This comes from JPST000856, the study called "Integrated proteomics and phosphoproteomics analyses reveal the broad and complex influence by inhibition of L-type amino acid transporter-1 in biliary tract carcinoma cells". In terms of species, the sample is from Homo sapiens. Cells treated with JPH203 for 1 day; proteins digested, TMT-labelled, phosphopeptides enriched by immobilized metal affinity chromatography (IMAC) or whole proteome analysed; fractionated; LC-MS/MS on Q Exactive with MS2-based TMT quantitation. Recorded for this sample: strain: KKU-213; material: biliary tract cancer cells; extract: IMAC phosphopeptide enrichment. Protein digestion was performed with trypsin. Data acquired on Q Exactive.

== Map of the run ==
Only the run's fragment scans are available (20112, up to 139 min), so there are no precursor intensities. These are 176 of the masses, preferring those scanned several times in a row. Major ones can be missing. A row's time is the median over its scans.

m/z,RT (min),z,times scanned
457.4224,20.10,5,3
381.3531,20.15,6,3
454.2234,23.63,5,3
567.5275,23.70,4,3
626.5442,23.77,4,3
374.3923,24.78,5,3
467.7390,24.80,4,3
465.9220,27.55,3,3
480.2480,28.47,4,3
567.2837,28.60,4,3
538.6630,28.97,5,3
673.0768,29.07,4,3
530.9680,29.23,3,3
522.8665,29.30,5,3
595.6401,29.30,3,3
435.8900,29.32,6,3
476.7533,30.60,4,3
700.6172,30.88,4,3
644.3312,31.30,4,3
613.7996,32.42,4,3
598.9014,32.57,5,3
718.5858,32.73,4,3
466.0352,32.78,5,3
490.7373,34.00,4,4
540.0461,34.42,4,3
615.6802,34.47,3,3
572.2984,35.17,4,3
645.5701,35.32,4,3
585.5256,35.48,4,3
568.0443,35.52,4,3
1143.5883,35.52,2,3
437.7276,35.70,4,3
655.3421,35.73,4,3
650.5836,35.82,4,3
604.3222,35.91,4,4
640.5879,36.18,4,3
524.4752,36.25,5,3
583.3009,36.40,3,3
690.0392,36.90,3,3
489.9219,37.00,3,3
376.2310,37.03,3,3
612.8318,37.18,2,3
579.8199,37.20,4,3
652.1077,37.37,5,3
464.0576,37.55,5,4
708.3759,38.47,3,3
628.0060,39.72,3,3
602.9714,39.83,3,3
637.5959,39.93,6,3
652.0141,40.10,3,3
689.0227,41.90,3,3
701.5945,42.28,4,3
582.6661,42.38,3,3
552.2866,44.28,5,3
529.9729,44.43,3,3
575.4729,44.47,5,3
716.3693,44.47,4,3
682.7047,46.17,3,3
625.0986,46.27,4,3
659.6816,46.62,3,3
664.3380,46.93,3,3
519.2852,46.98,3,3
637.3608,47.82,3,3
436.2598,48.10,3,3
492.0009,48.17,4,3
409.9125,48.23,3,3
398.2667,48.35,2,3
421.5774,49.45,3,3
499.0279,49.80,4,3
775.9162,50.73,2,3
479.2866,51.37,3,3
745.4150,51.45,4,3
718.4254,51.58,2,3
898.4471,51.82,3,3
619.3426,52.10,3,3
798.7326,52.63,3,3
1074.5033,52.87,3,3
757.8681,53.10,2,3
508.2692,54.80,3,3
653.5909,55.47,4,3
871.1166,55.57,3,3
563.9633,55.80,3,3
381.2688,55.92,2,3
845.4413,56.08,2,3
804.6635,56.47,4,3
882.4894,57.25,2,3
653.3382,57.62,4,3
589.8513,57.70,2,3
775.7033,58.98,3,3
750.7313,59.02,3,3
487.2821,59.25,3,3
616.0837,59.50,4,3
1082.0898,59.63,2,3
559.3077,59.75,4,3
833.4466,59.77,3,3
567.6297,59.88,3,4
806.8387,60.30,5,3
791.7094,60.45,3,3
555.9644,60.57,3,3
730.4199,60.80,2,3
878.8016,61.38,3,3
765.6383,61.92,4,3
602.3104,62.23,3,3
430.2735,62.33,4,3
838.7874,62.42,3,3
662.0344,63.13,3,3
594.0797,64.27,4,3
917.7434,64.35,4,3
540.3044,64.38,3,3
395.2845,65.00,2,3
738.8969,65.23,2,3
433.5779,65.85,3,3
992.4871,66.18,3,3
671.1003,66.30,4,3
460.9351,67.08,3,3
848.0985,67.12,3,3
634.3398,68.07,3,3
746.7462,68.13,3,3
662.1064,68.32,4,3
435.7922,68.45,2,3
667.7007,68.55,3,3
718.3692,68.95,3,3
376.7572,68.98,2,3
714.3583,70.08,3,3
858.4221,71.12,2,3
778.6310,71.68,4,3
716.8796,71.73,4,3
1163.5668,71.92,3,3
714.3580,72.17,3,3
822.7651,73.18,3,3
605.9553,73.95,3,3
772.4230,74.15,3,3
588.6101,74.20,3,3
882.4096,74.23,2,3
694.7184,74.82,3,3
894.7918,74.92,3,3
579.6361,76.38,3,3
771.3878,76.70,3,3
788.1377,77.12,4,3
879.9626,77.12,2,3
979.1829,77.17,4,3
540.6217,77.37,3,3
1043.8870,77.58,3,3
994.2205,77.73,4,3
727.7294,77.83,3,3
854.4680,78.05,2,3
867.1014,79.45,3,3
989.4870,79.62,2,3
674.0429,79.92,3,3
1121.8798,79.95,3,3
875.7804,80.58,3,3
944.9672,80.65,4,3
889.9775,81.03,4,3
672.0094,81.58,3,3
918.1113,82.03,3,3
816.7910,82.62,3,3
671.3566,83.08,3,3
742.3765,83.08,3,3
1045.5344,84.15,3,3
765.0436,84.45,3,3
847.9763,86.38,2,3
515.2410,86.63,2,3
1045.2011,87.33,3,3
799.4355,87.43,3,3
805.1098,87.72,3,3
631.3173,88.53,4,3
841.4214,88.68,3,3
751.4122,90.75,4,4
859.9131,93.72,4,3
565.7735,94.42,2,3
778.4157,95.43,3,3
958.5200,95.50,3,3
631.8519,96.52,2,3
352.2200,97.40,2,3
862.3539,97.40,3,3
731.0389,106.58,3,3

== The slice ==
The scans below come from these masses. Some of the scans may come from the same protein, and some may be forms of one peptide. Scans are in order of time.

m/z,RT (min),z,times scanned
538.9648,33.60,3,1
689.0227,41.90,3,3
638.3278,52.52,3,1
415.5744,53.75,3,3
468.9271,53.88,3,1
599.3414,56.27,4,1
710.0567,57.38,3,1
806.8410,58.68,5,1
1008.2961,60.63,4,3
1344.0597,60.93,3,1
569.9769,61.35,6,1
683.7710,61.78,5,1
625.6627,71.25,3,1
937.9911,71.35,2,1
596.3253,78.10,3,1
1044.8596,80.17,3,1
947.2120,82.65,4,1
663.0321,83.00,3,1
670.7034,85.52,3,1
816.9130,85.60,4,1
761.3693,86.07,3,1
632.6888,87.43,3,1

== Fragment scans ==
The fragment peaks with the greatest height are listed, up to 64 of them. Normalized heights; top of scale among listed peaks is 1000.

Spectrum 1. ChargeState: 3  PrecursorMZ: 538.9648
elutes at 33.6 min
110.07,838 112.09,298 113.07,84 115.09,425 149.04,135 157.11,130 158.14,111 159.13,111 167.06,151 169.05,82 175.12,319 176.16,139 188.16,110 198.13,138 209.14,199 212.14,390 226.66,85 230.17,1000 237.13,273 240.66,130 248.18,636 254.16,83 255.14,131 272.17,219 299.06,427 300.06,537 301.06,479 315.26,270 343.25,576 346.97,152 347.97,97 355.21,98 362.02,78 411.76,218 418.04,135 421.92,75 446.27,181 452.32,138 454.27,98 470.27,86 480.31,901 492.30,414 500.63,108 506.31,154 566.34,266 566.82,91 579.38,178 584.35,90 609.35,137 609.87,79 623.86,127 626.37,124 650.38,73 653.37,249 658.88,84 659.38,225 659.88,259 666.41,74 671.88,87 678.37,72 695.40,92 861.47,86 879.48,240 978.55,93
What each peak is: 110.07 (imm H) | 112.09 (imm R-NH3) | 157.11 (y1-H2O) | 175.12 (y1) | 230.17 (intact tag) | 240.66 (b2++) | 254.16 (y2-H2O) | 255.14 (y2-NH3) | 272.17 (y2) | 315.26 (a1) | 343.25 (b1) | 355.21 (PTR internal) | 411.76 (b5++) | 446.27 (b6-H3PO4++) | 452.32 (a2) | 480.31 (b2) | 506.31 (parent-H3PO4+++) | 579.38 (b3) | 609.35 (y5-NH3) | 626.37 (y5) | 666.41 (b4) | 695.40 (y6-H3PO4)
Interpretation: [TMT6plex]-IHVSRS[Phospho]PTRPR
Confidence: 0.99
From: Zinc finger protein 672 (ZNF672, Q499Z4)

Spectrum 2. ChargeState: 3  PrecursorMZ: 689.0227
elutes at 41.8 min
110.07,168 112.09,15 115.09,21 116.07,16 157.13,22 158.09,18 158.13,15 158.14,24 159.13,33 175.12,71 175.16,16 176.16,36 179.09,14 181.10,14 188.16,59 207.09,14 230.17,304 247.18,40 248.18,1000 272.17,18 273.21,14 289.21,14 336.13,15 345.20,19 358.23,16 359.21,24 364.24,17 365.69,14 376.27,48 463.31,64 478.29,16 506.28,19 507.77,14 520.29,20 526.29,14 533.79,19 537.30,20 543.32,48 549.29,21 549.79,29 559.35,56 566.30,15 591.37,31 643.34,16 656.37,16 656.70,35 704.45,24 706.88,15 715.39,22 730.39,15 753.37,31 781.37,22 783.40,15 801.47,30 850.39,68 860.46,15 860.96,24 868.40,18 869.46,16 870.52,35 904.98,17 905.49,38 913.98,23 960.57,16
What each peak is: none made
Interpretation: no peptide assigned

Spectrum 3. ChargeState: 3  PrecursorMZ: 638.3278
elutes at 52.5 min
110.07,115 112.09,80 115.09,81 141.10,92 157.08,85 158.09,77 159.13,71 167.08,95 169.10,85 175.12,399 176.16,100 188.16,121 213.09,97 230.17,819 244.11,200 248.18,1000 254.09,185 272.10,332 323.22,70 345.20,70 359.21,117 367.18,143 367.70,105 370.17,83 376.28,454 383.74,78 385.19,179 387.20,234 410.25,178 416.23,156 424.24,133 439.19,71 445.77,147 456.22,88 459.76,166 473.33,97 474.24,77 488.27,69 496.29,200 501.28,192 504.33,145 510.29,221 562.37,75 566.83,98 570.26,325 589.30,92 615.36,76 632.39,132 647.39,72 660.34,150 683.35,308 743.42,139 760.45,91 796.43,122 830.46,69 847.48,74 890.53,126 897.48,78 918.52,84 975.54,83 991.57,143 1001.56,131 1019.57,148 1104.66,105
What each peak is: 112.09 (imm R-NH3) | 158.09 (y1-NH3) | 175.12 (y1) | 230.17 (intact tag) | 370.17 (y3-NH3) | 387.20 (y3) | 424.24 (b6++) | 439.19 (y7-NH3++) | 456.22 (y4-H3PO4) | 459.76 (b7++) | 501.28 (b8-H2O++) | 510.29 (b8++) | 566.83 (b9++) | 570.26 (y5-H3PO4) | 683.35 (y6-H3PO4) | 743.42 (b5-NH3) | 760.45 (b5) | 796.43 (y7-H3PO4) | 830.46 (b6-NH3) | 847.48 (b6) | 890.53 (a7) | 897.48 (y8-H3PO4) | 918.52 (b7) | 991.57 (a8) | 1001.56 (b8-H2O) | 1019.57 (b8)
Interpretation: [TMT6plex]-RLSSSSATLLNS[Phospho]PDR
Confidence: 0.99
From: Ensconsin (MAP7, Q14244)

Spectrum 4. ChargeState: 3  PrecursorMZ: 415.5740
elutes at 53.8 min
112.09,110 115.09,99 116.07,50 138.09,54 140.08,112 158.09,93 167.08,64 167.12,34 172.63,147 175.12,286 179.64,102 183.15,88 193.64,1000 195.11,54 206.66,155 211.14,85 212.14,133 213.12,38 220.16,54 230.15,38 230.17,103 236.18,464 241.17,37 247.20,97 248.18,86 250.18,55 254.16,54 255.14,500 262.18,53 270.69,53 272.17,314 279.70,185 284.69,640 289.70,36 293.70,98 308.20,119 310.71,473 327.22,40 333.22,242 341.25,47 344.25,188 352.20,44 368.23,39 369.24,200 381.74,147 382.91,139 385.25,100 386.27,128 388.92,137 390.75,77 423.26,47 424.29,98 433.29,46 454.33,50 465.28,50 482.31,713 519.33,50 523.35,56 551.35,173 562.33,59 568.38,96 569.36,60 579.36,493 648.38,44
What each peak is: 112.09 (imm R-NH3) | 116.07 (y1) | 230.17 (intact tag) | 255.14 (y2-NH3) | 272.17 (y2) | 284.69 (b3-H3PO4++) | 308.20 (PPL internal) | 333.22 (b4-H3PO4++) | 368.23 (y3-NH3) | 381.74 (b5-H3PO4++) | 382.91 (parent-H3PO4+++) | 385.25 (y3) | 465.28 (y4-NH3) | 482.31 (y4) | 562.33 (y5-NH3) | 568.38 (b3-H3PO4) | 579.36 (y5)
Interpretation: [TMT6plex]-T[Phospho]RVPPLRP
Confidence: 0.95
Close rivals: [TMT6plex]-RT[Phospho]VPPLRP [0.05]
From: Putative protein FAM47C (FAM47C, Q5HY64)

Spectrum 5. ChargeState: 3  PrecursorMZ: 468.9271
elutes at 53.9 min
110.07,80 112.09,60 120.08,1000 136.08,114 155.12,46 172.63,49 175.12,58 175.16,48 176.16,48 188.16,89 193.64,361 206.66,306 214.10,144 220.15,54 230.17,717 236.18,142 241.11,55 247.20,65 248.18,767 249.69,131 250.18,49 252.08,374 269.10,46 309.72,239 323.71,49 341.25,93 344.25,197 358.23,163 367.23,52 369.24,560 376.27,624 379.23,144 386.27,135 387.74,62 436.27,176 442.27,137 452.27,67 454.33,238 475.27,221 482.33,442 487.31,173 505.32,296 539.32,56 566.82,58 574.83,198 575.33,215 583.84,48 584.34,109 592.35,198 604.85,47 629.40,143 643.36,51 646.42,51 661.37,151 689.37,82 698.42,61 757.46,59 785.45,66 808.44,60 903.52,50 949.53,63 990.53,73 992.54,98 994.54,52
What each peak is: 112.09 (imm R-NH3) | 120.08 (imm F) | 193.64 (b1++) | 230.17 (intact tag) | 250.18 (b2++) | 323.71 (b3++) | 358.23 (b4-H3PO4++) | 376.27 (y1) | 386.27 (b1) | 436.27 (parent-H3PO4+++) | 482.33 (b2-NH3) | 487.31 (y2-H2O) | 505.32 (y2) | 592.35 (y3) | 629.40 (b3-NH3) | 646.42 (b3) | 661.37 (y4-H3PO4) | 808.44 (y5-H3PO4)
Interpretation: [TMT6plex]-RIFS[Phospho]SEK[TMT6plex]
Confidence: 0.98
From: RanBP2-like and GRIP domain-containing protein 3 (RGPD3, A6NKT7) (or a close relative)

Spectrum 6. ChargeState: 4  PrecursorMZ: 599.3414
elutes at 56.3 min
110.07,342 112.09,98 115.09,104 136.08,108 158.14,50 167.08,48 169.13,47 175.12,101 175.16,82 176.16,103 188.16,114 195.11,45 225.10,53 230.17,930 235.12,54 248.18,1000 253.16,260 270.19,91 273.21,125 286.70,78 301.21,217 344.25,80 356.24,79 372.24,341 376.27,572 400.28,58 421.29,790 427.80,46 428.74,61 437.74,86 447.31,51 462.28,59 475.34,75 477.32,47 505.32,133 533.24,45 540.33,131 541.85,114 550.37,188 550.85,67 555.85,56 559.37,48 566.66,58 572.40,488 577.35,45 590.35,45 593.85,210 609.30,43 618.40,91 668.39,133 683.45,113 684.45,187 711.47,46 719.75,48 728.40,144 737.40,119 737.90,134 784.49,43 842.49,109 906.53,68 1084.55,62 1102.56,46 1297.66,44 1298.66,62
What each peak is: 112.09 (imm R-NH3) | 230.17 (intact tag) | 273.21 (a1) | 286.70 (y3++) | 301.21 (b1) | 344.25 (a2) | 356.24 (y4-NH3++) | 372.24 (b2) | 376.27 (y1) | 421.29 (y5++) | 462.28 (b7++) | 475.34 (y2) | 540.33 (b4) | 555.85 (y8++) | 572.40 (y3) | 590.35 (y9-H3PO4++) | 593.85 (b10-H3PO4++) | 668.39 (b5) | 711.47 (y4-NH3) | 728.40 (b13-H3PO4++) | 906.53 (b7-NH3)
Interpretation: [TMT6plex]-AAPAQVRPPS[Phospho]PGN[Deamidated]IRPVK[TMT6plex]
Confidence: 0.90
From: Ensconsin (MAP7, Q14244)

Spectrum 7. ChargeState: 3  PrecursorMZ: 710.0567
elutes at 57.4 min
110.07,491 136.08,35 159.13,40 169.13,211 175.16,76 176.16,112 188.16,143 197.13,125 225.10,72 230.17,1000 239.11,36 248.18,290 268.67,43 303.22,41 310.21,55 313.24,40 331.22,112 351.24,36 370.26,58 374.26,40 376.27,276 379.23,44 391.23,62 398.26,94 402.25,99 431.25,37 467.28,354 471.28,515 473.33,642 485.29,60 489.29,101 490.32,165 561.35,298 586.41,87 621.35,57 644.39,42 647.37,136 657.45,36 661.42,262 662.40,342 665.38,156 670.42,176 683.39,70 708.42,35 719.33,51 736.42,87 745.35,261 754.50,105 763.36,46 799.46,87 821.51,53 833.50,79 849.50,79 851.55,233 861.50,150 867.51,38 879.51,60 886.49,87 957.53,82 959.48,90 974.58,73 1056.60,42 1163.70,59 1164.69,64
What each peak is: 110.07 (imm H) | 230.17 (intact tag) | 310.21 (PVI internal) | 370.26 (a2) | 376.27 (y1) | 391.23 (y5-H2O++) | 398.26 (b2) | 467.28 (b3-H3PO4) | 490.32 (y2) | 561.35 (y3) | 644.39 (y4-H2O) | 662.40 (y4) | 665.38 (b5-H3PO4) | 745.35 (b5-H2O) | 763.36 (b5) | 799.46 (y5) | 861.50 (b7-H3PO4) | 886.49 (y6) | 957.53 (y7) | 959.48 (b7) | 974.58 (b8-H3PO4) | 1056.60 (y8)
Interpretation: [TMT6plex]-PAS[Phospho]PTPVIVASHTANK[TMT6plex]
Confidence: 0.95
Close rivals: [TMT6plex]-PASPT[Phospho]PVIVASHTANK[TMT6plex] [0.05]
From: Coatomer subunit beta' (COPB2, P35606)

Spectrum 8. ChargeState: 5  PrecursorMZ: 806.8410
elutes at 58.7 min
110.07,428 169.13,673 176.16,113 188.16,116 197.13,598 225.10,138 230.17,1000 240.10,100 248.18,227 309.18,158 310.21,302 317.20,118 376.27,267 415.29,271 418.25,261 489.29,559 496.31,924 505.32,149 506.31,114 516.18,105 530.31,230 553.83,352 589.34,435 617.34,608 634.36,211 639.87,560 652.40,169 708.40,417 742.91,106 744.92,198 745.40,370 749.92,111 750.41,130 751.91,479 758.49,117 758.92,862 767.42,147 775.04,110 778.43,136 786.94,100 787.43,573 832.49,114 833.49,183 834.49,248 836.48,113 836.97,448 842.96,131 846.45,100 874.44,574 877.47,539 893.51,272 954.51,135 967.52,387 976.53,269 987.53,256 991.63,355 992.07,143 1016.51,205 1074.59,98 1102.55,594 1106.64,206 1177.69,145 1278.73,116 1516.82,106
What each peak is: 110.07 (imm H) | 169.13 (PV-CO internal) | 197.13 (PV internal) | 225.10 (SH internal) | 230.17 (intact tag) | 310.21 (PVI internal) | 317.20 (b1) | 376.27 (y1) | 415.29 (GK[TMT6plex] internal) | 418.25 (b2) | 489.29 (b3) | 496.31 (y4++) | 505.32 (y2) | 530.31 (DGK[TMT6plex] internal) | 589.34 (a4) | 617.34 (b4) | 634.36 (y3) | 742.91 (y9-NH3++) | 745.40 (b5) | 749.92 (b10-H2O++) | 750.41 (b10-NH3++) | 758.92 (b10++) | 778.43 (y10-NH3++) | 786.94 (y10++) | 836.48 (y11++) | 842.96 (b12++) | 846.45 (a6) | 874.44 (b6) | 877.47 (b13-H3PO4++) | 976.53 (b15-H3PO4++) | 987.53 (b7) | 1016.51 (b15-H2O++) | 1074.59 (b17-H3PO4++) | 1102.55 (b8) | 1516.82 (b10)
Interpretation: [TMT6plex]-STAQQELDGK[TMT6plex]PAS[Phospho]PTPVIVASHTANK[TMT6plex]EEK[TMT6plex]
Confidence: 0.90
Close rivals: [TMT6plex]-STAQQELDGK[TMT6plex]PASPT[Phospho]PVIVASHTANK[TMT6plex]EEK[TMT6plex] [0.10]
From: Coatomer subunit beta' (COPB2, P35606)

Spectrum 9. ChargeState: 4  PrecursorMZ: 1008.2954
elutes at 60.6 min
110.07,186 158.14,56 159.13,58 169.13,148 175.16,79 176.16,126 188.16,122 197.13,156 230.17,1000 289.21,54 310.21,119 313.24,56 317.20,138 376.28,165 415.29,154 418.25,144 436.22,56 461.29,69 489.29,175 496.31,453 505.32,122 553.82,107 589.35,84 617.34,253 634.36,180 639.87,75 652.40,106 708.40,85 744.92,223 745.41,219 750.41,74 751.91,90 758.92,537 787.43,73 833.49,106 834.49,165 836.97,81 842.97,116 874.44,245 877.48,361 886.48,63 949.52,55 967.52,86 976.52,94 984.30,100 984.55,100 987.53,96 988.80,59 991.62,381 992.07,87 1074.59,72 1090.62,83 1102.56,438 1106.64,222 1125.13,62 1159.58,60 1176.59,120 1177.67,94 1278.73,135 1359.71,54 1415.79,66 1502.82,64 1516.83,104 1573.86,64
The same neutral mass as scan 8, at another charge, but 2 min later. Recurring here: that scan's b8, b10, b10++, b12++, y1, y2, y3 and y4++.
What each peak is: 110.07 (imm H) | 169.13 (PV-CO internal) | 197.13 (PV internal) | 230.17 (intact tag) | 289.21 (a1) | 310.21 (PVI internal) | 317.20 (b1) | 376.28 (y1) | 415.29 (GK[TMT6plex] internal) | 418.25 (b2) | 461.29 (a3) | 489.29 (b3) | 496.31 (y4++) | 505.32 (y2) | 589.35 (a4) | 617.34 (b4) | 634.36 (y3) | 745.41 (b5) | 750.41 (b10-NH3++) | 758.92 (b10++) | 842.97 (b12++) | 874.44 (b6) | 877.48 (b13-H3PO4++) | 976.52 (b15-H3PO4++) | 987.53 (b7) | 991.62 (y4) | 1074.59 (b17-H3PO4++) | 1102.56 (b8) | 1159.58 (b9) | 1516.83 (b10)
Interpretation: [TMT6plex]-STAQQELDGK[TMT6plex]PAS[Phospho]PTPVIVASHTANK[TMT6plex]EEK[TMT6plex]
Confidence: 0.65
Close rivals: [TMT6plex]-STAQQELDGK[TMT6plex]PASPT[Phospho]PVIVASHTANK[TMT6plex]EEK[TMT6plex] [0.35]
From: Coatomer subunit beta' (COPB2, P35606)

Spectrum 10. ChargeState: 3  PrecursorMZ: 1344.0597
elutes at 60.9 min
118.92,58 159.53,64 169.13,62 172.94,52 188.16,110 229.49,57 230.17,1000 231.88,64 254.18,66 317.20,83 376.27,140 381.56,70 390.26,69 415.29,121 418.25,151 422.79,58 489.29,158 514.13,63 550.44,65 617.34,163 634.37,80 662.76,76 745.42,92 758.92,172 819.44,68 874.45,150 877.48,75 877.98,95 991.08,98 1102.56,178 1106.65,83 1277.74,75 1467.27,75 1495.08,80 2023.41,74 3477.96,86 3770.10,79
Same neutral mass as scan 8, at another charge, but 2 min later. Shared peaks include scan 8's b2, b3, b4, b6, b8, b10++, y1 and y3.
What each peak is: 230.17 (intact tag) | 317.20 (b1) | 376.27 (y1) | 390.26 (a2) | 418.25 (b2) | 489.29 (b3) | 617.34 (b4) | 634.37 (y3) | 758.92 (b10++) | 874.45 (b6) | 877.48 (b13-H3PO4++) | 877.98 (b13-H3PO4++ iso1) | 991.08 (y14++) | 1102.56 (b8) | 1277.74 (y7)
Interpretation: [TMT6plex]-STAQQELDGK[TMT6plex]PAS[Phospho]PTPVIVASHTANK[TMT6plex]EEK[TMT6plex]
Confidence: 0.75
Close rivals: [TMT6plex]-STAQQELDGK[TMT6plex]PASPT[Phospho]PVIVASHTANK[TMT6plex]EEK[TMT6plex] [0.15]
From: Coatomer subunit beta' (COPB2, P35606)

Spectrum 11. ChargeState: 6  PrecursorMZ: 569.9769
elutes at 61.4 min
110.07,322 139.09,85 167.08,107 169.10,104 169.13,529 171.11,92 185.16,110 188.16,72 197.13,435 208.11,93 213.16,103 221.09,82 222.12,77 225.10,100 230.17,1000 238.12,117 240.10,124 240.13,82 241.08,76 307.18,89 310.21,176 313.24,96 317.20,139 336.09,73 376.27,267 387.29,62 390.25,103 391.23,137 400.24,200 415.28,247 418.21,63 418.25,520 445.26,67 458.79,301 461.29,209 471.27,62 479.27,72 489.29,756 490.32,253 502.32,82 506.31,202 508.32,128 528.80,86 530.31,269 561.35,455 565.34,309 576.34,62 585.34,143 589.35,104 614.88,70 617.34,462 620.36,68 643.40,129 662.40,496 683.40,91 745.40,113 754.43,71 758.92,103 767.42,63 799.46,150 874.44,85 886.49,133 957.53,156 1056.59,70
Compared with scan 8, this peptide measures about 615.35 Da lighter. Shared peaks include scan 8's b1, b2, b3, b4, b5, b6, b10++ and y1. Shifted by that mass, divided by the ion's charge: scan 8's y10++ to 479.27 (y7++ here), y11++ to 528.80 (y8++ here).
What each peak is: 110.07 (imm H) | 169.10 (PA internal) | 169.13 (PV-CO internal) | 171.11 (VA internal) | 185.16 (VI-CO internal) | 197.13 (PV internal) | 213.16 (VI internal) | 225.10 (SH internal) | 230.17 (intact tag) | 310.21 (PVI internal) | 317.20 (b1) | 336.09 (PAS[Phospho] internal) | 376.27 (y1) | 387.29 (GK[TMT6plex]-CO internal) | 390.25 (a2) | 391.23 (y5-H2O++) | 400.24 (y5++) | 415.28 (GK[TMT6plex] internal) | 418.25 (b2) | 461.29 (a3) | 471.27 (b3-H2O) | 479.27 (y7++) | 489.29 (b3) | 490.32 (y2) | 528.80 (y8++) | 530.31 (DGK[TMT6plex] internal) | 561.35 (y3) | 576.34 (y9-H2O++) | 585.34 (y9++) | 589.35 (a4) | 617.34 (b4) | 643.40 (LDGK[TMT6plex] internal) | 662.40 (y4) | 683.40 (y11++) | 745.40 (b5) | 758.92 (b10++) | 799.46 (y5) | 874.44 (b6) | 886.49 (y6) | 957.53 (y7) | 1056.59 (y8)
Interpretation: [TMT6plex]-STAQQELDGK[TMT6plex]PAS[Phospho]PTPVIVASHTANK[TMT6plex]
Confidence: 0.55
Close rivals: [TMT6plex]-STAQQELDGK[TMT6plex]PASPT[Phospho]PVIVASHTANK[TMT6plex] [0.40]
From: Coatomer subunit beta' (COPB2, P35606)

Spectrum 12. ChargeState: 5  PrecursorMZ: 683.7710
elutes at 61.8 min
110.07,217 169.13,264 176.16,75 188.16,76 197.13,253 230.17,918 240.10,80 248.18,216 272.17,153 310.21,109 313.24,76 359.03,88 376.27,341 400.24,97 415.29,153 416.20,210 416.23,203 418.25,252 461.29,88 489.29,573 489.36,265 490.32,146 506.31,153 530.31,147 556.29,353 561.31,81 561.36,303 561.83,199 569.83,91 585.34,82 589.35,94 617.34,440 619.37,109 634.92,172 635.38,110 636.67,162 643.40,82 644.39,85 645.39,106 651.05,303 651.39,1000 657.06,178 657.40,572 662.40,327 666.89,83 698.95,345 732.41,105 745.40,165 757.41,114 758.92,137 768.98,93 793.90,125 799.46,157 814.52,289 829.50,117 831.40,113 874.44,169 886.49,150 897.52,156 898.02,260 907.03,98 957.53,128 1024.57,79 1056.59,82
Compared with scan 8, the neutral mass is about 615.35 Da lighter. Shared peaks include scan 8's b2, b3, b4, b5, b6, b10++ and y1.
What each peak is: 110.07 (imm H) | 230.17 (intact tag) | 310.21 (PVI internal) | 376.27 (y1) | 400.24 (y5++) | 418.25 (b2) | 461.29 (a3) | 489.29 (b3) | 490.32 (y2) | 530.31 (DGK[TMT6plex] internal) | 561.36 (y3) | 585.34 (y9++) | 589.35 (a4) | 617.34 (b4) | 643.40 (LDGK[TMT6plex] internal) | 644.39 (y4-H2O) | 662.40 (y4) | 745.40 (b5) | 758.92 (b10++) | 799.46 (y5) | 874.44 (b6) | 886.49 (y6) | 957.53 (y7) | 1056.59 (y8)
Interpretation: [TMT6plex]-STAQQELDGK[TMT6plex]PAS[Phospho]PTPVIVASHTANK[TMT6plex]
Confidence: 0.55
Close rivals: [TMT6plex]-STAQQELDGK[TMT6plex]PASPT[Phospho]PVIVASHTANK[TMT6plex] [0.40]
From: Coatomer subunit beta' (COPB2, P35606)

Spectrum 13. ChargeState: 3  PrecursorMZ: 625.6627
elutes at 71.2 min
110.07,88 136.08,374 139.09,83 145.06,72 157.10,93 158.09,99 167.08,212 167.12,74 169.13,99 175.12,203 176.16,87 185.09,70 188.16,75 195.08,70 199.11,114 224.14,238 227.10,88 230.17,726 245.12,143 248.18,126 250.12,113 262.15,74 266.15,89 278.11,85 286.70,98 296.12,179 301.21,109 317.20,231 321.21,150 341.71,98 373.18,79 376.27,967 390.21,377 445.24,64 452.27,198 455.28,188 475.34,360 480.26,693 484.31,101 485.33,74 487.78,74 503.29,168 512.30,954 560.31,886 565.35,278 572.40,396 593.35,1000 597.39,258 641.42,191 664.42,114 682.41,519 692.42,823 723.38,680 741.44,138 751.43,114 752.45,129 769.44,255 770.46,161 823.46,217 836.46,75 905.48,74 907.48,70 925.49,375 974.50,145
What each peak is: 136.08 (imm Y) | 230.17 (intact tag) | 286.70 (y3++) | 317.20 (b1) | 321.21 (y4-H3PO4++) | 376.27 (y1) | 452.27 (a2) | 475.34 (y2) | 480.26 (b2) | 565.35 (a3) | 572.40 (y3) | 593.35 (b3) | 641.42 (y4-H3PO4) | 664.42 (a4) | 692.42 (b4) | 770.46 (y5-H3PO4) | 823.46 (b5)
Interpretation: [TMT6plex]-SYIVMSPES[Phospho]PVK[TMT6plex]
Confidence: 0.95
Close rivals: [TMT6plex]-SYIVMS[Phospho]PESPVK[TMT6plex] [0.05]
From: Zinc finger and BTB domain-containing protein 44 (ZBTB44, Q8NCP5)

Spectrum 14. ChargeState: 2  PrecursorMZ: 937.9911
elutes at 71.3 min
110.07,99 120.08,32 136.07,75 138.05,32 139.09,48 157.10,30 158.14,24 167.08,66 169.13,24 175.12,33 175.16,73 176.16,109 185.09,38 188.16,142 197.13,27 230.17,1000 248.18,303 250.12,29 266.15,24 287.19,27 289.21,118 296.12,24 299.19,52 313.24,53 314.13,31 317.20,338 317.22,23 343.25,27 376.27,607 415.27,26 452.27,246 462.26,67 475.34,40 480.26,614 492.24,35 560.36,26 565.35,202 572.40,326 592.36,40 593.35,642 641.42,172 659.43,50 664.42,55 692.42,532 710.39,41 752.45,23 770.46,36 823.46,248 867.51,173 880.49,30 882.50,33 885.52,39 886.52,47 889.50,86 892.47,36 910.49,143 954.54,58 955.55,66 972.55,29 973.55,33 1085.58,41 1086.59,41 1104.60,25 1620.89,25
The same neutral mass as scan 13, in a different charge state and at about the same time. Shared peaks include scan 13's b1, b2, b3, b4, b5, y1, y2 and y3.
What each peak is: 136.07 (imm Y) | 157.10 (SP-CO internal) | 167.08 (SP-H2O internal) | 169.13 (PV-CO internal) | 185.09 (SP internal) | 197.13 (PV internal) | 230.17 (intact tag) | 289.21 (a1) | 296.12 (SPE-H2O internal) | 314.13 (SPE internal) | 317.20 (b1) | 376.27 (y1) | 452.27 (a2) | 462.26 (b2-H2O) | 475.34 (y2) | 480.26 (b2) | 565.35 (a3) | 572.40 (y3) | 593.35 (b3) | 641.42 (y4-H3PO4) | 664.42 (a4) | 692.42 (b4) | 770.46 (y5-H3PO4) | 823.46 (b5) | 867.51 (y6-H3PO4) | 882.50 (a6) | 892.47 (b6-H2O) | 910.49 (b6) | 954.54 (y7-H3PO4) | 955.55 (y7-H3PO4 iso1) | 1085.58 (y8-H3PO4) | 1086.59 (y8-H3PO4 iso1)
Interpretation: [TMT6plex]-SYIVMSPES[Phospho]PVK[TMT6plex]
Confidence: 0.90
Close rivals: [TMT6plex]-SYIVMS[Phospho]PESPVK[TMT6plex] [0.10]
From: Zinc finger and BTB domain-containing protein 44 (ZBTB44, Q8NCP5)

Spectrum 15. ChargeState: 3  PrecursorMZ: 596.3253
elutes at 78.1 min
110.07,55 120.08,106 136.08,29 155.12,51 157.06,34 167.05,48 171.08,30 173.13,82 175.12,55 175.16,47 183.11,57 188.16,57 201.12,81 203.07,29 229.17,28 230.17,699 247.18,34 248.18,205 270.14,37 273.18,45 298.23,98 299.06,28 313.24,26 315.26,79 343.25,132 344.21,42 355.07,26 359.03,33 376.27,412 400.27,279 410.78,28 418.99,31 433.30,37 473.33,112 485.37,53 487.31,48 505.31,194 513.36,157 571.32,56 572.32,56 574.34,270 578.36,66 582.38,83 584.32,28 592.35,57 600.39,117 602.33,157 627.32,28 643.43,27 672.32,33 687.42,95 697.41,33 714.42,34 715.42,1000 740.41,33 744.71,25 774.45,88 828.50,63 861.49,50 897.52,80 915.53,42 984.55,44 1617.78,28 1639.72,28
What each peak is: 173.13 (IS-CO internal) | 183.11 (IS-H2O internal) | 201.12 (IS internal) | 203.07 (SD internal) | 230.17 (intact tag) | 315.26 (a1) | 343.25 (b1) | 344.21 (y4-H3PO4++) | 376.27 (y1) | 400.27 (b2) | 485.37 (a3) | 487.31 (y2-H2O) | 505.31 (y2) | 513.36 (b3) | 574.34 (y3-H3PO4) | 582.38 (b4-H2O) | 600.39 (b4) | 672.32 (y3) | 687.42 (y4-H3PO4) | 697.41 (b5-H2O) | 715.42 (b5) | 774.45 (y5-H3PO4) | 828.50 (b6) | 861.49 (y6-H3PO4) | 897.52 (b7-H2O) | 915.53 (b7) | 984.55 (b8-H2O)
Interpretation: [TMT6plex]-IGISDISSLS[Phospho]EK[TMT6plex]
Confidence: 0.98
From: Telomere-associated protein RIF1 (RIF1, Q5UIP0)

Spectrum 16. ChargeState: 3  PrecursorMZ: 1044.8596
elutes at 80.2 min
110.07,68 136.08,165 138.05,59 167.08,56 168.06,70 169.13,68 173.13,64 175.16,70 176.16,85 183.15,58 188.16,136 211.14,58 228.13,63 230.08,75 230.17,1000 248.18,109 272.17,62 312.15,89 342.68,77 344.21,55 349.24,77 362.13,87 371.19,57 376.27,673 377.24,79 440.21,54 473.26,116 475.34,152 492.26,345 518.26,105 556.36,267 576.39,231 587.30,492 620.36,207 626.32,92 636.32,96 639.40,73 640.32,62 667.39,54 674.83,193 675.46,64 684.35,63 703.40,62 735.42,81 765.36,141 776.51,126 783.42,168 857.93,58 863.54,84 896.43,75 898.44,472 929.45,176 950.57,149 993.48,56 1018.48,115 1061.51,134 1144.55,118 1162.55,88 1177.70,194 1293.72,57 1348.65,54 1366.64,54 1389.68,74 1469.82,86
What each peak is: 230.17 (intact tag) | 349.24 (a1) | 376.27 (y1) | 377.24 (b1) | 440.21 (PLN[Deamidated]N internal) | 475.34 (y2) | 492.26 (b2) | 518.26 (b7++) | 576.39 (y3) | 636.32 (b4) | 640.32 (b9++) | 674.83 (b10-H2O++) | 675.46 (y4) | 703.40 (y11++) | 765.36 (b5) | 776.51 (y5) | 863.54 (y6) | 929.45 (b15-H3PO4++) | 950.57 (y7) | 1018.48 (b7-NH3) | 1177.70 (y9) | 1348.65 (b10-H2O) | 1366.64 (b10)
Interpretation: [TMT6plex]-FDGSENRPFSPS[Phospho]PLN[Deamidated]NISSTVTVK[TMT6plex]
Confidence: 0.60
Close rivals: [TMT6plex]-FDGSENRPFS[Phospho]PSPLNNISSTVTVK[TMT6plex] isolated at M+1 [0.30]
From: Telomere-associated protein RIF1 (RIF1, Q5UIP0)

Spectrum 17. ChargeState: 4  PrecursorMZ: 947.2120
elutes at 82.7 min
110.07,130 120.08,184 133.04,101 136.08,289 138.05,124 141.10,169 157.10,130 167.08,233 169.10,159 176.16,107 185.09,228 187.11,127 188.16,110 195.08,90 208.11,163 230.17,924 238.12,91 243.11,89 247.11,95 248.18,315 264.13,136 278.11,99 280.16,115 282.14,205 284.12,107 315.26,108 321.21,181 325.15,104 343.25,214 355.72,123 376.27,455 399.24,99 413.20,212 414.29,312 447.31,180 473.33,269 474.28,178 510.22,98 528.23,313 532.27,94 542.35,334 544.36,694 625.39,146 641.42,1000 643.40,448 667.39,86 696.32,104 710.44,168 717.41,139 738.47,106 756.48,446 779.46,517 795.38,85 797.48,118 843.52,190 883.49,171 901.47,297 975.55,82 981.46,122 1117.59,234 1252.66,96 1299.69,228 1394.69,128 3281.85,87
What each peak is: 133.04 (imm C(cam)) | 136.08 (imm Y) | 141.10 (PA-CO internal) | 157.10 (PS-CO internal) | 167.08 (PS-H2O internal) | 169.10 (PA internal) | 185.09 (PS internal) | 187.11 (VS internal) | 230.17 (intact tag) | 243.11 (NQ internal) | 278.11 (NY internal) | 315.26 (a1) | 321.21 (y4++) | 343.25 (b1) | 355.72 (y5-H3PO4++) | 376.27 (y1) | 399.24 (y6-H3PO4++) | 413.20 (PSLD internal) | 414.29 (b2) | 447.31 (y2) | 528.23 (PSLDD internal) | 532.27 (y8++) | 542.35 (b3) | 544.36 (y3) | 625.39 (b4-H2O) | 641.42 (y4) | 643.40 (b4) | 710.44 (y5-H3PO4) | 738.47 (b5-H2O) | 756.48 (b5) | 797.48 (y6-H3PO4) | 843.52 (b6) | 1117.59 (b8) | 1394.69 (b10)
Interpretation: [TMT6plex]-LAQTLSC[Carbamidomethyl]NYNQPSLDDVSVVDSSPASS[Phospho]PPAK[TMT6plex]
Confidence: 0.99
From: Nesprin-2 (SYNE2, Q8WXH0)

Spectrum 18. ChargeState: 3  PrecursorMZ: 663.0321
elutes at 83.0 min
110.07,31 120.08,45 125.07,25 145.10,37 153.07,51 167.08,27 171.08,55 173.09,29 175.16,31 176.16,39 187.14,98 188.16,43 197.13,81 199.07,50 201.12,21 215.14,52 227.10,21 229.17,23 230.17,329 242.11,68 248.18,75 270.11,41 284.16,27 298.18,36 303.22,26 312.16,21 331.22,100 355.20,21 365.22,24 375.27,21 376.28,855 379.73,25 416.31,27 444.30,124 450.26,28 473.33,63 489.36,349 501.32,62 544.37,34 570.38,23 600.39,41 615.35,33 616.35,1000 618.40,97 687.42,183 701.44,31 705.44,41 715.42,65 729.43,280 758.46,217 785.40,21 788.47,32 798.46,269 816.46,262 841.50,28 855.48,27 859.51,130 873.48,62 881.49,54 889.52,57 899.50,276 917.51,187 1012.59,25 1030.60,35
What each peak is: 145.10 (TA-CO internal) | 173.09 (TA internal) | 187.14 (TL-CO internal) | 197.13 (TL-H2O internal) | 201.12 (LS internal) | 215.14 (TL internal) | 230.17 (intact tag) | 303.22 (a1) | 331.22 (b1) | 376.28 (y1) | 379.73 (y5-H3PO4++) | 416.31 (a2) | 444.30 (b2) | 473.33 (a3) | 489.36 (y2) | 501.32 (b3) | 600.39 (y3-H2O) | 616.35 (b4) | 618.40 (y3) | 687.42 (y4-H3PO4) | 701.44 (a5) | 729.43 (b5) | 758.46 (y5-H3PO4) | 785.40 (y4) | 788.47 (a6) | 798.46 (b6-H2O) | 816.46 (b6) | 859.51 (y6-H3PO4) | 889.52 (a7) | 899.50 (b7-H2O) | 917.51 (b7) | 1012.59 (b8-H2O) | 1030.60 (b8)
Interpretation: [TMT6plex]-TIGDLSTLTAS[Phospho]EIK[TMT6plex]
Confidence: 0.98
From: Telomere-associated protein RIF1 (RIF1, Q5UIP0)

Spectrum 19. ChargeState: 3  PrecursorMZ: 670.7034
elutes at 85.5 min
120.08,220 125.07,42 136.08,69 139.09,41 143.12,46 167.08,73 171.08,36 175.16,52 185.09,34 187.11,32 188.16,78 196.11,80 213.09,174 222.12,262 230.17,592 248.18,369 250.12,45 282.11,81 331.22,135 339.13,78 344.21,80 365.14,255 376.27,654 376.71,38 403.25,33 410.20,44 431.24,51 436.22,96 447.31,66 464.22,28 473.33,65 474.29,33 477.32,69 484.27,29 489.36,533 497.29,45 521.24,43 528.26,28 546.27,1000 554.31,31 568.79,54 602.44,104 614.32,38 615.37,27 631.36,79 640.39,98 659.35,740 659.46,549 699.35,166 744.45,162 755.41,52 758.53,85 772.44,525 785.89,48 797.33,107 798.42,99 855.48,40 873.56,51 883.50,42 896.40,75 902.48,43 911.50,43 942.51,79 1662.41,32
What each peak is: 185.09 (PD-CO internal) | 213.09 (PD internal) | 230.17 (intact tag) | 344.21 (b1) | 376.27 (y1) | 403.25 (a2) | 431.24 (b2) | 489.36 (y2) | 528.26 (b3-H2O) | 546.27 (b3) | 602.44 (y3) | 631.36 (a4) | 659.35 (b4) | 659.46 (y4) | 744.45 (a5) | 755.41 (b5-NH3) | 758.53 (y5) | 772.44 (b5) | 855.48 (b6-H2O) | 873.56 (y6) | 942.51 (b7-H3PO4)
Interpretation: [TMT6plex]-NSDLLTS[Phospho]PDVGLLK[TMT6plex]
Confidence: 0.85
Close rivals: [TMT6plex]-NSDLLT[Phospho]SPDVGLLK[TMT6plex] [0.10]
From: Transcription factor Jun (JUN, P05412)

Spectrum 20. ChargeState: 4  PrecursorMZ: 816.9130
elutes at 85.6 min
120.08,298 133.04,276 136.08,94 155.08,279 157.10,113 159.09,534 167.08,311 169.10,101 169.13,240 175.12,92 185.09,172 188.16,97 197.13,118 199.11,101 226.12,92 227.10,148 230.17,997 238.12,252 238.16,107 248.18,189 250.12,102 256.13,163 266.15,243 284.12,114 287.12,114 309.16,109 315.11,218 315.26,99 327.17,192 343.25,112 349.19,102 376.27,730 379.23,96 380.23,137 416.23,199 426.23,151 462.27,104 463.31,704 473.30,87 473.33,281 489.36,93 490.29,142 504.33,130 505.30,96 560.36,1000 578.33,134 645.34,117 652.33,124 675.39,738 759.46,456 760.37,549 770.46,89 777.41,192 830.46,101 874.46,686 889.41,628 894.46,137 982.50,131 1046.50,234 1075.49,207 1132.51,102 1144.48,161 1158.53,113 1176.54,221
What each peak is: 133.04 (imm C(cam)) | 159.09 (imm W) | 230.17 (intact tag) | 238.12 (TPG-H2O internal) | 256.13 (TPG internal) | 315.11 (PGC[Carbamidomethyl] internal) | 327.17 (PGTA internal) | 376.27 (y1) | 416.23 (b2) | 426.23 (PGTAV internal) | 463.31 (y2) | 560.36 (y3) | 645.34 (b4) | 760.37 (b5) | 777.41 (y5) | 874.46 (y6) | 889.41 (b6) | 1075.49 (b7) | 1158.53 (b8-H2O) | 1176.54 (b8)
Interpretation: [TMT6plex]-ADTQDEWTPGTAVLTS[Phospho]PVLVPGC[Carbamidomethyl]PSK[TMT6plex]
Confidence: 0.55
Close rivals: [TMT6plex]-ADTQDEWTPGT[Phospho]AVLTSPVLVPGC[Carbamidomethyl]PSK[TMT6plex] [0.20]; [TMT6plex]-ADTQDEWTPGTAVLT[Phospho]SPVLVPGC[Carbamidomethyl]PSK[TMT6plex] [0.10]
From: Methyl-CpG-binding domain protein 1 (MBD1, Q9UIS9)

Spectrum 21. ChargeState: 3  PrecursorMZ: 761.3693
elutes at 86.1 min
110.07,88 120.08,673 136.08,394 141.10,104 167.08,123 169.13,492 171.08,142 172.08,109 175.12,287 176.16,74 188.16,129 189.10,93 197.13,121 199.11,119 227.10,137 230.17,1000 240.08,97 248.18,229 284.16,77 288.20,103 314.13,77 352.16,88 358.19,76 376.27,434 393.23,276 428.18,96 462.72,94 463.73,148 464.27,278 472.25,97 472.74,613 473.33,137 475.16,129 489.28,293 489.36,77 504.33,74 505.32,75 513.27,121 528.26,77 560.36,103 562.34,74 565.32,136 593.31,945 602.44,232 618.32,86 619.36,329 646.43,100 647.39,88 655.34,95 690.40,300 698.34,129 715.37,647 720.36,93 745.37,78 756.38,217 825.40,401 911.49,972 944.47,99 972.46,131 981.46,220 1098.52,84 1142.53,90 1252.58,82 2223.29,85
What each peak is: 120.08 (imm F) | 136.08 (imm Y) | 169.13 (PV-CO internal) | 175.12 (y1) | 197.13 (PV internal) | 199.11 (PE-CO internal) | 227.10 (PE internal) | 230.17 (intact tag) | 288.20 (y2) | 314.13 (PES internal) | 358.19 (y6++) | 393.23 (b1) | 428.18 (PESN internal) | 464.27 (b2) | 472.25 (y4-NH3) | 489.28 (y4) | 565.32 (a3) | 593.31 (b3) | 618.32 (y5) | 698.34 (y6-NH3) | 715.37 (y6) | 756.38 (b4) | 825.40 (b5-H3PO4) | 911.49 (y8) | 972.46 (b6-H3PO4)
Interpretation: [TMT6plex]-YAEYS[Phospho]FTSLPVPESNLR
Confidence: 0.70
Close rivals: [TMT6plex]-YAEYSFTS[Phospho]LPVPESNLR [0.15]; [TMT6plex]-YAEYSFT[Phospho]SLPVPESNLR [0.15]
From: Telomere-associated protein RIF1 (RIF1, Q5UIP0)

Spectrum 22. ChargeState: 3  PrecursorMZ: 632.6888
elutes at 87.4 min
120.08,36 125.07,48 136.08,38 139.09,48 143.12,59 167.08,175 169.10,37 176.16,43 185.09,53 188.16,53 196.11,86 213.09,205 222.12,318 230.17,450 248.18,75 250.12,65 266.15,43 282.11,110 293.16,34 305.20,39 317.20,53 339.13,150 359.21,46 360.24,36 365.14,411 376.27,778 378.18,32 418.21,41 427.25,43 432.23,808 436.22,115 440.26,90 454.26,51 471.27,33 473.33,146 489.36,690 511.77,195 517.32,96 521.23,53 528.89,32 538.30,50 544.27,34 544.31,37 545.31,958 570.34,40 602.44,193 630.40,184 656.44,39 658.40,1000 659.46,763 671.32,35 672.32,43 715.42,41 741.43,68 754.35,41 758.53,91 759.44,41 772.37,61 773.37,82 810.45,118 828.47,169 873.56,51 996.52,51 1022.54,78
Compared with scan 19, the neutral mass is about 114.04 Da lighter. Shared peaks include that scan's y1, y2, y3, y4, y5 and y6. Shifted by that mass: that scan's b2 to 317.20 (b1 here), b3 to 432.23 (b2 here), b4 to 545.31 (b3 here), b5 to 658.40 (b4 here).
What each peak is: 185.09 (PD-CO internal) | 213.09 (PD internal) | 230.17 (intact tag) | 317.20 (b1) | 376.27 (y1) | 432.23 (b2) | 489.36 (y2) | 517.32 (a3) | 545.31 (b3) | 602.44 (y3) | 630.40 (a4) | 658.40 (b4) | 659.46 (y4) | 741.43 (b5-H2O) | 758.53 (y5) | 759.44 (b5) | 828.47 (b6-H3PO4) | 873.56 (y6)
Interpretation: [TMT6plex]-SDLLTS[Phospho]PDVGLLK[TMT6plex]
Confidence: 0.85
Close rivals: [TMT6plex]-SDLLT[Phospho]SPDVGLLK[TMT6plex] [0.15]
From: Transcription factor Jun (JUN, P05412)

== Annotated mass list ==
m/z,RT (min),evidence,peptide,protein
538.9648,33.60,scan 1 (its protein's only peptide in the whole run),[TMT6plex]-IHVSRS[Phospho]PTRPR,ZNF672 (rests on one peptide)
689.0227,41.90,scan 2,no label,-
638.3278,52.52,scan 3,[TMT6plex]-RLSSSSATLLNS[Phospho]PDR,MAP7
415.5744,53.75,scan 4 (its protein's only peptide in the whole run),[TMT6plex]-T[Phospho]RVPPLRP,FAM47C (rests on one peptide)
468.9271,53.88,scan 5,[TMT6plex]-RIFS[Phospho]SEK[TMT6plex],RGPD3 (or a close relative)
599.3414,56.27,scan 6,[TMT6plex]-AAPAQVRPPS[Phospho]PGN[Deamidated]IRPVK[TMT6plex],MAP7
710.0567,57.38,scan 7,[TMT6plex]-PAS[Phospho]PTPVIVASHTANK[TMT6plex] (site uncertain),COPB2
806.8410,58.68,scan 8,[TMT6plex]-STAQQELDGK[TMT6plex]PAS[Phospho]PTPVIVASHTANK[TMT6plex]EEK[TMT6plex] (site uncertain),COPB2
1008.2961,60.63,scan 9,[TMT6plex]-STAQQELDGK[TMT6plex]PAS[Phospho]PTPVIVASHTANK[TMT6plex]EEK[TMT6plex] (site uncertain),COPB2
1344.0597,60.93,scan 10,[TMT6plex]-STAQQELDGK[TMT6plex]PAS[Phospho]PTPVIVASHTANK[TMT6plex]EEK[TMT6plex] (site uncertain),COPB2
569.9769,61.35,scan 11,[TMT6plex]-STAQQELDGK[TMT6plex]PAS[Phospho]PTPVIVASHTANK[TMT6plex] (site uncertain),COPB2
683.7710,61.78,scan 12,[TMT6plex]-STAQQELDGK[TMT6plex]PAS[Phospho]PTPVIVASHTANK[TMT6plex] (site uncertain),COPB2
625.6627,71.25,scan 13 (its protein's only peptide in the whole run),[TMT6plex]-SYIVMSPES[Phospho]PVK[TMT6plex] (site uncertain),ZBTB44 (rests on one peptide)
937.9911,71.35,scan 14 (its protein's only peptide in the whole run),[TMT6plex]-SYIVMSPES[Phospho]PVK[TMT6plex] (site uncertain),ZBTB44 (rests on one peptide)
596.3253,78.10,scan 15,[TMT6plex]-IGISDISSLS[Phospho]EK[TMT6plex],RIF1
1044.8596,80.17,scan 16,[TMT6plex]-FDGSENRPFSPS[Phospho]PLN[Deamidated]NISSTVTVK[TMT6plex] (modification uncertain),RIF1
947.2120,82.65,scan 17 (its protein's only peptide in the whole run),[TMT6plex]-LAQTLSC[Carbamidomethyl]NYNQPSLDDVSVVDSSPASS[Phospho]PPAK[TMT6plex],SYNE2 (rests on one peptide)
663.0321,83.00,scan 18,[TMT6plex]-TIGDLSTLTAS[Phospho]EIK[TMT6plex],RIF1
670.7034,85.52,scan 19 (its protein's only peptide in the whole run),[TMT6plex]-NSDLLTS[Phospho]PDVGLLK[TMT6plex] (site uncertain),JUN (rests on one peptide)
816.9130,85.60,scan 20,[TMT6plex]-ADTQDEWTPGTAVLTS[Phospho]PVLVPGC[Carbamidomethyl]PSK[TMT6plex] (site uncertain),MBD1
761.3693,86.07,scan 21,[TMT6plex]-YAEYS[Phospho]FTSLPVPESNLR (site uncertain),RIF1
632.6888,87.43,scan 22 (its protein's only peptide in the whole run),[TMT6plex]-SDLLTS[Phospho]PDVGLLK[TMT6plex] (site uncertain),JUN (rests on one peptide)

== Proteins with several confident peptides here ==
- Scans 3 and 6: 2 peptides of Ensconsin (MAP7, Q14244). These scans cover residues 198-212 and 356-373 of its 749 residues.
- Scans 7, 8, 9, 10, 11 and 12: 3 peptides of Coatomer subunit beta' (COPB2, P35606). These scans cover residues 847-875 of its 906 residues.
- Scans 15, 16, 18 and 21: 4 peptides of Telomere-associated protein RIF1 (RIF1, Q5UIP0). These scans cover residues 1227-1250, 1659-1675, 1700-1711 and 2329-2342 of its 2472 residues.
- Scans 19 and 22: 2 peptides of Transcription factor Jun (JUN, P05412). These scans cover residues 57-70 of its 331 residues.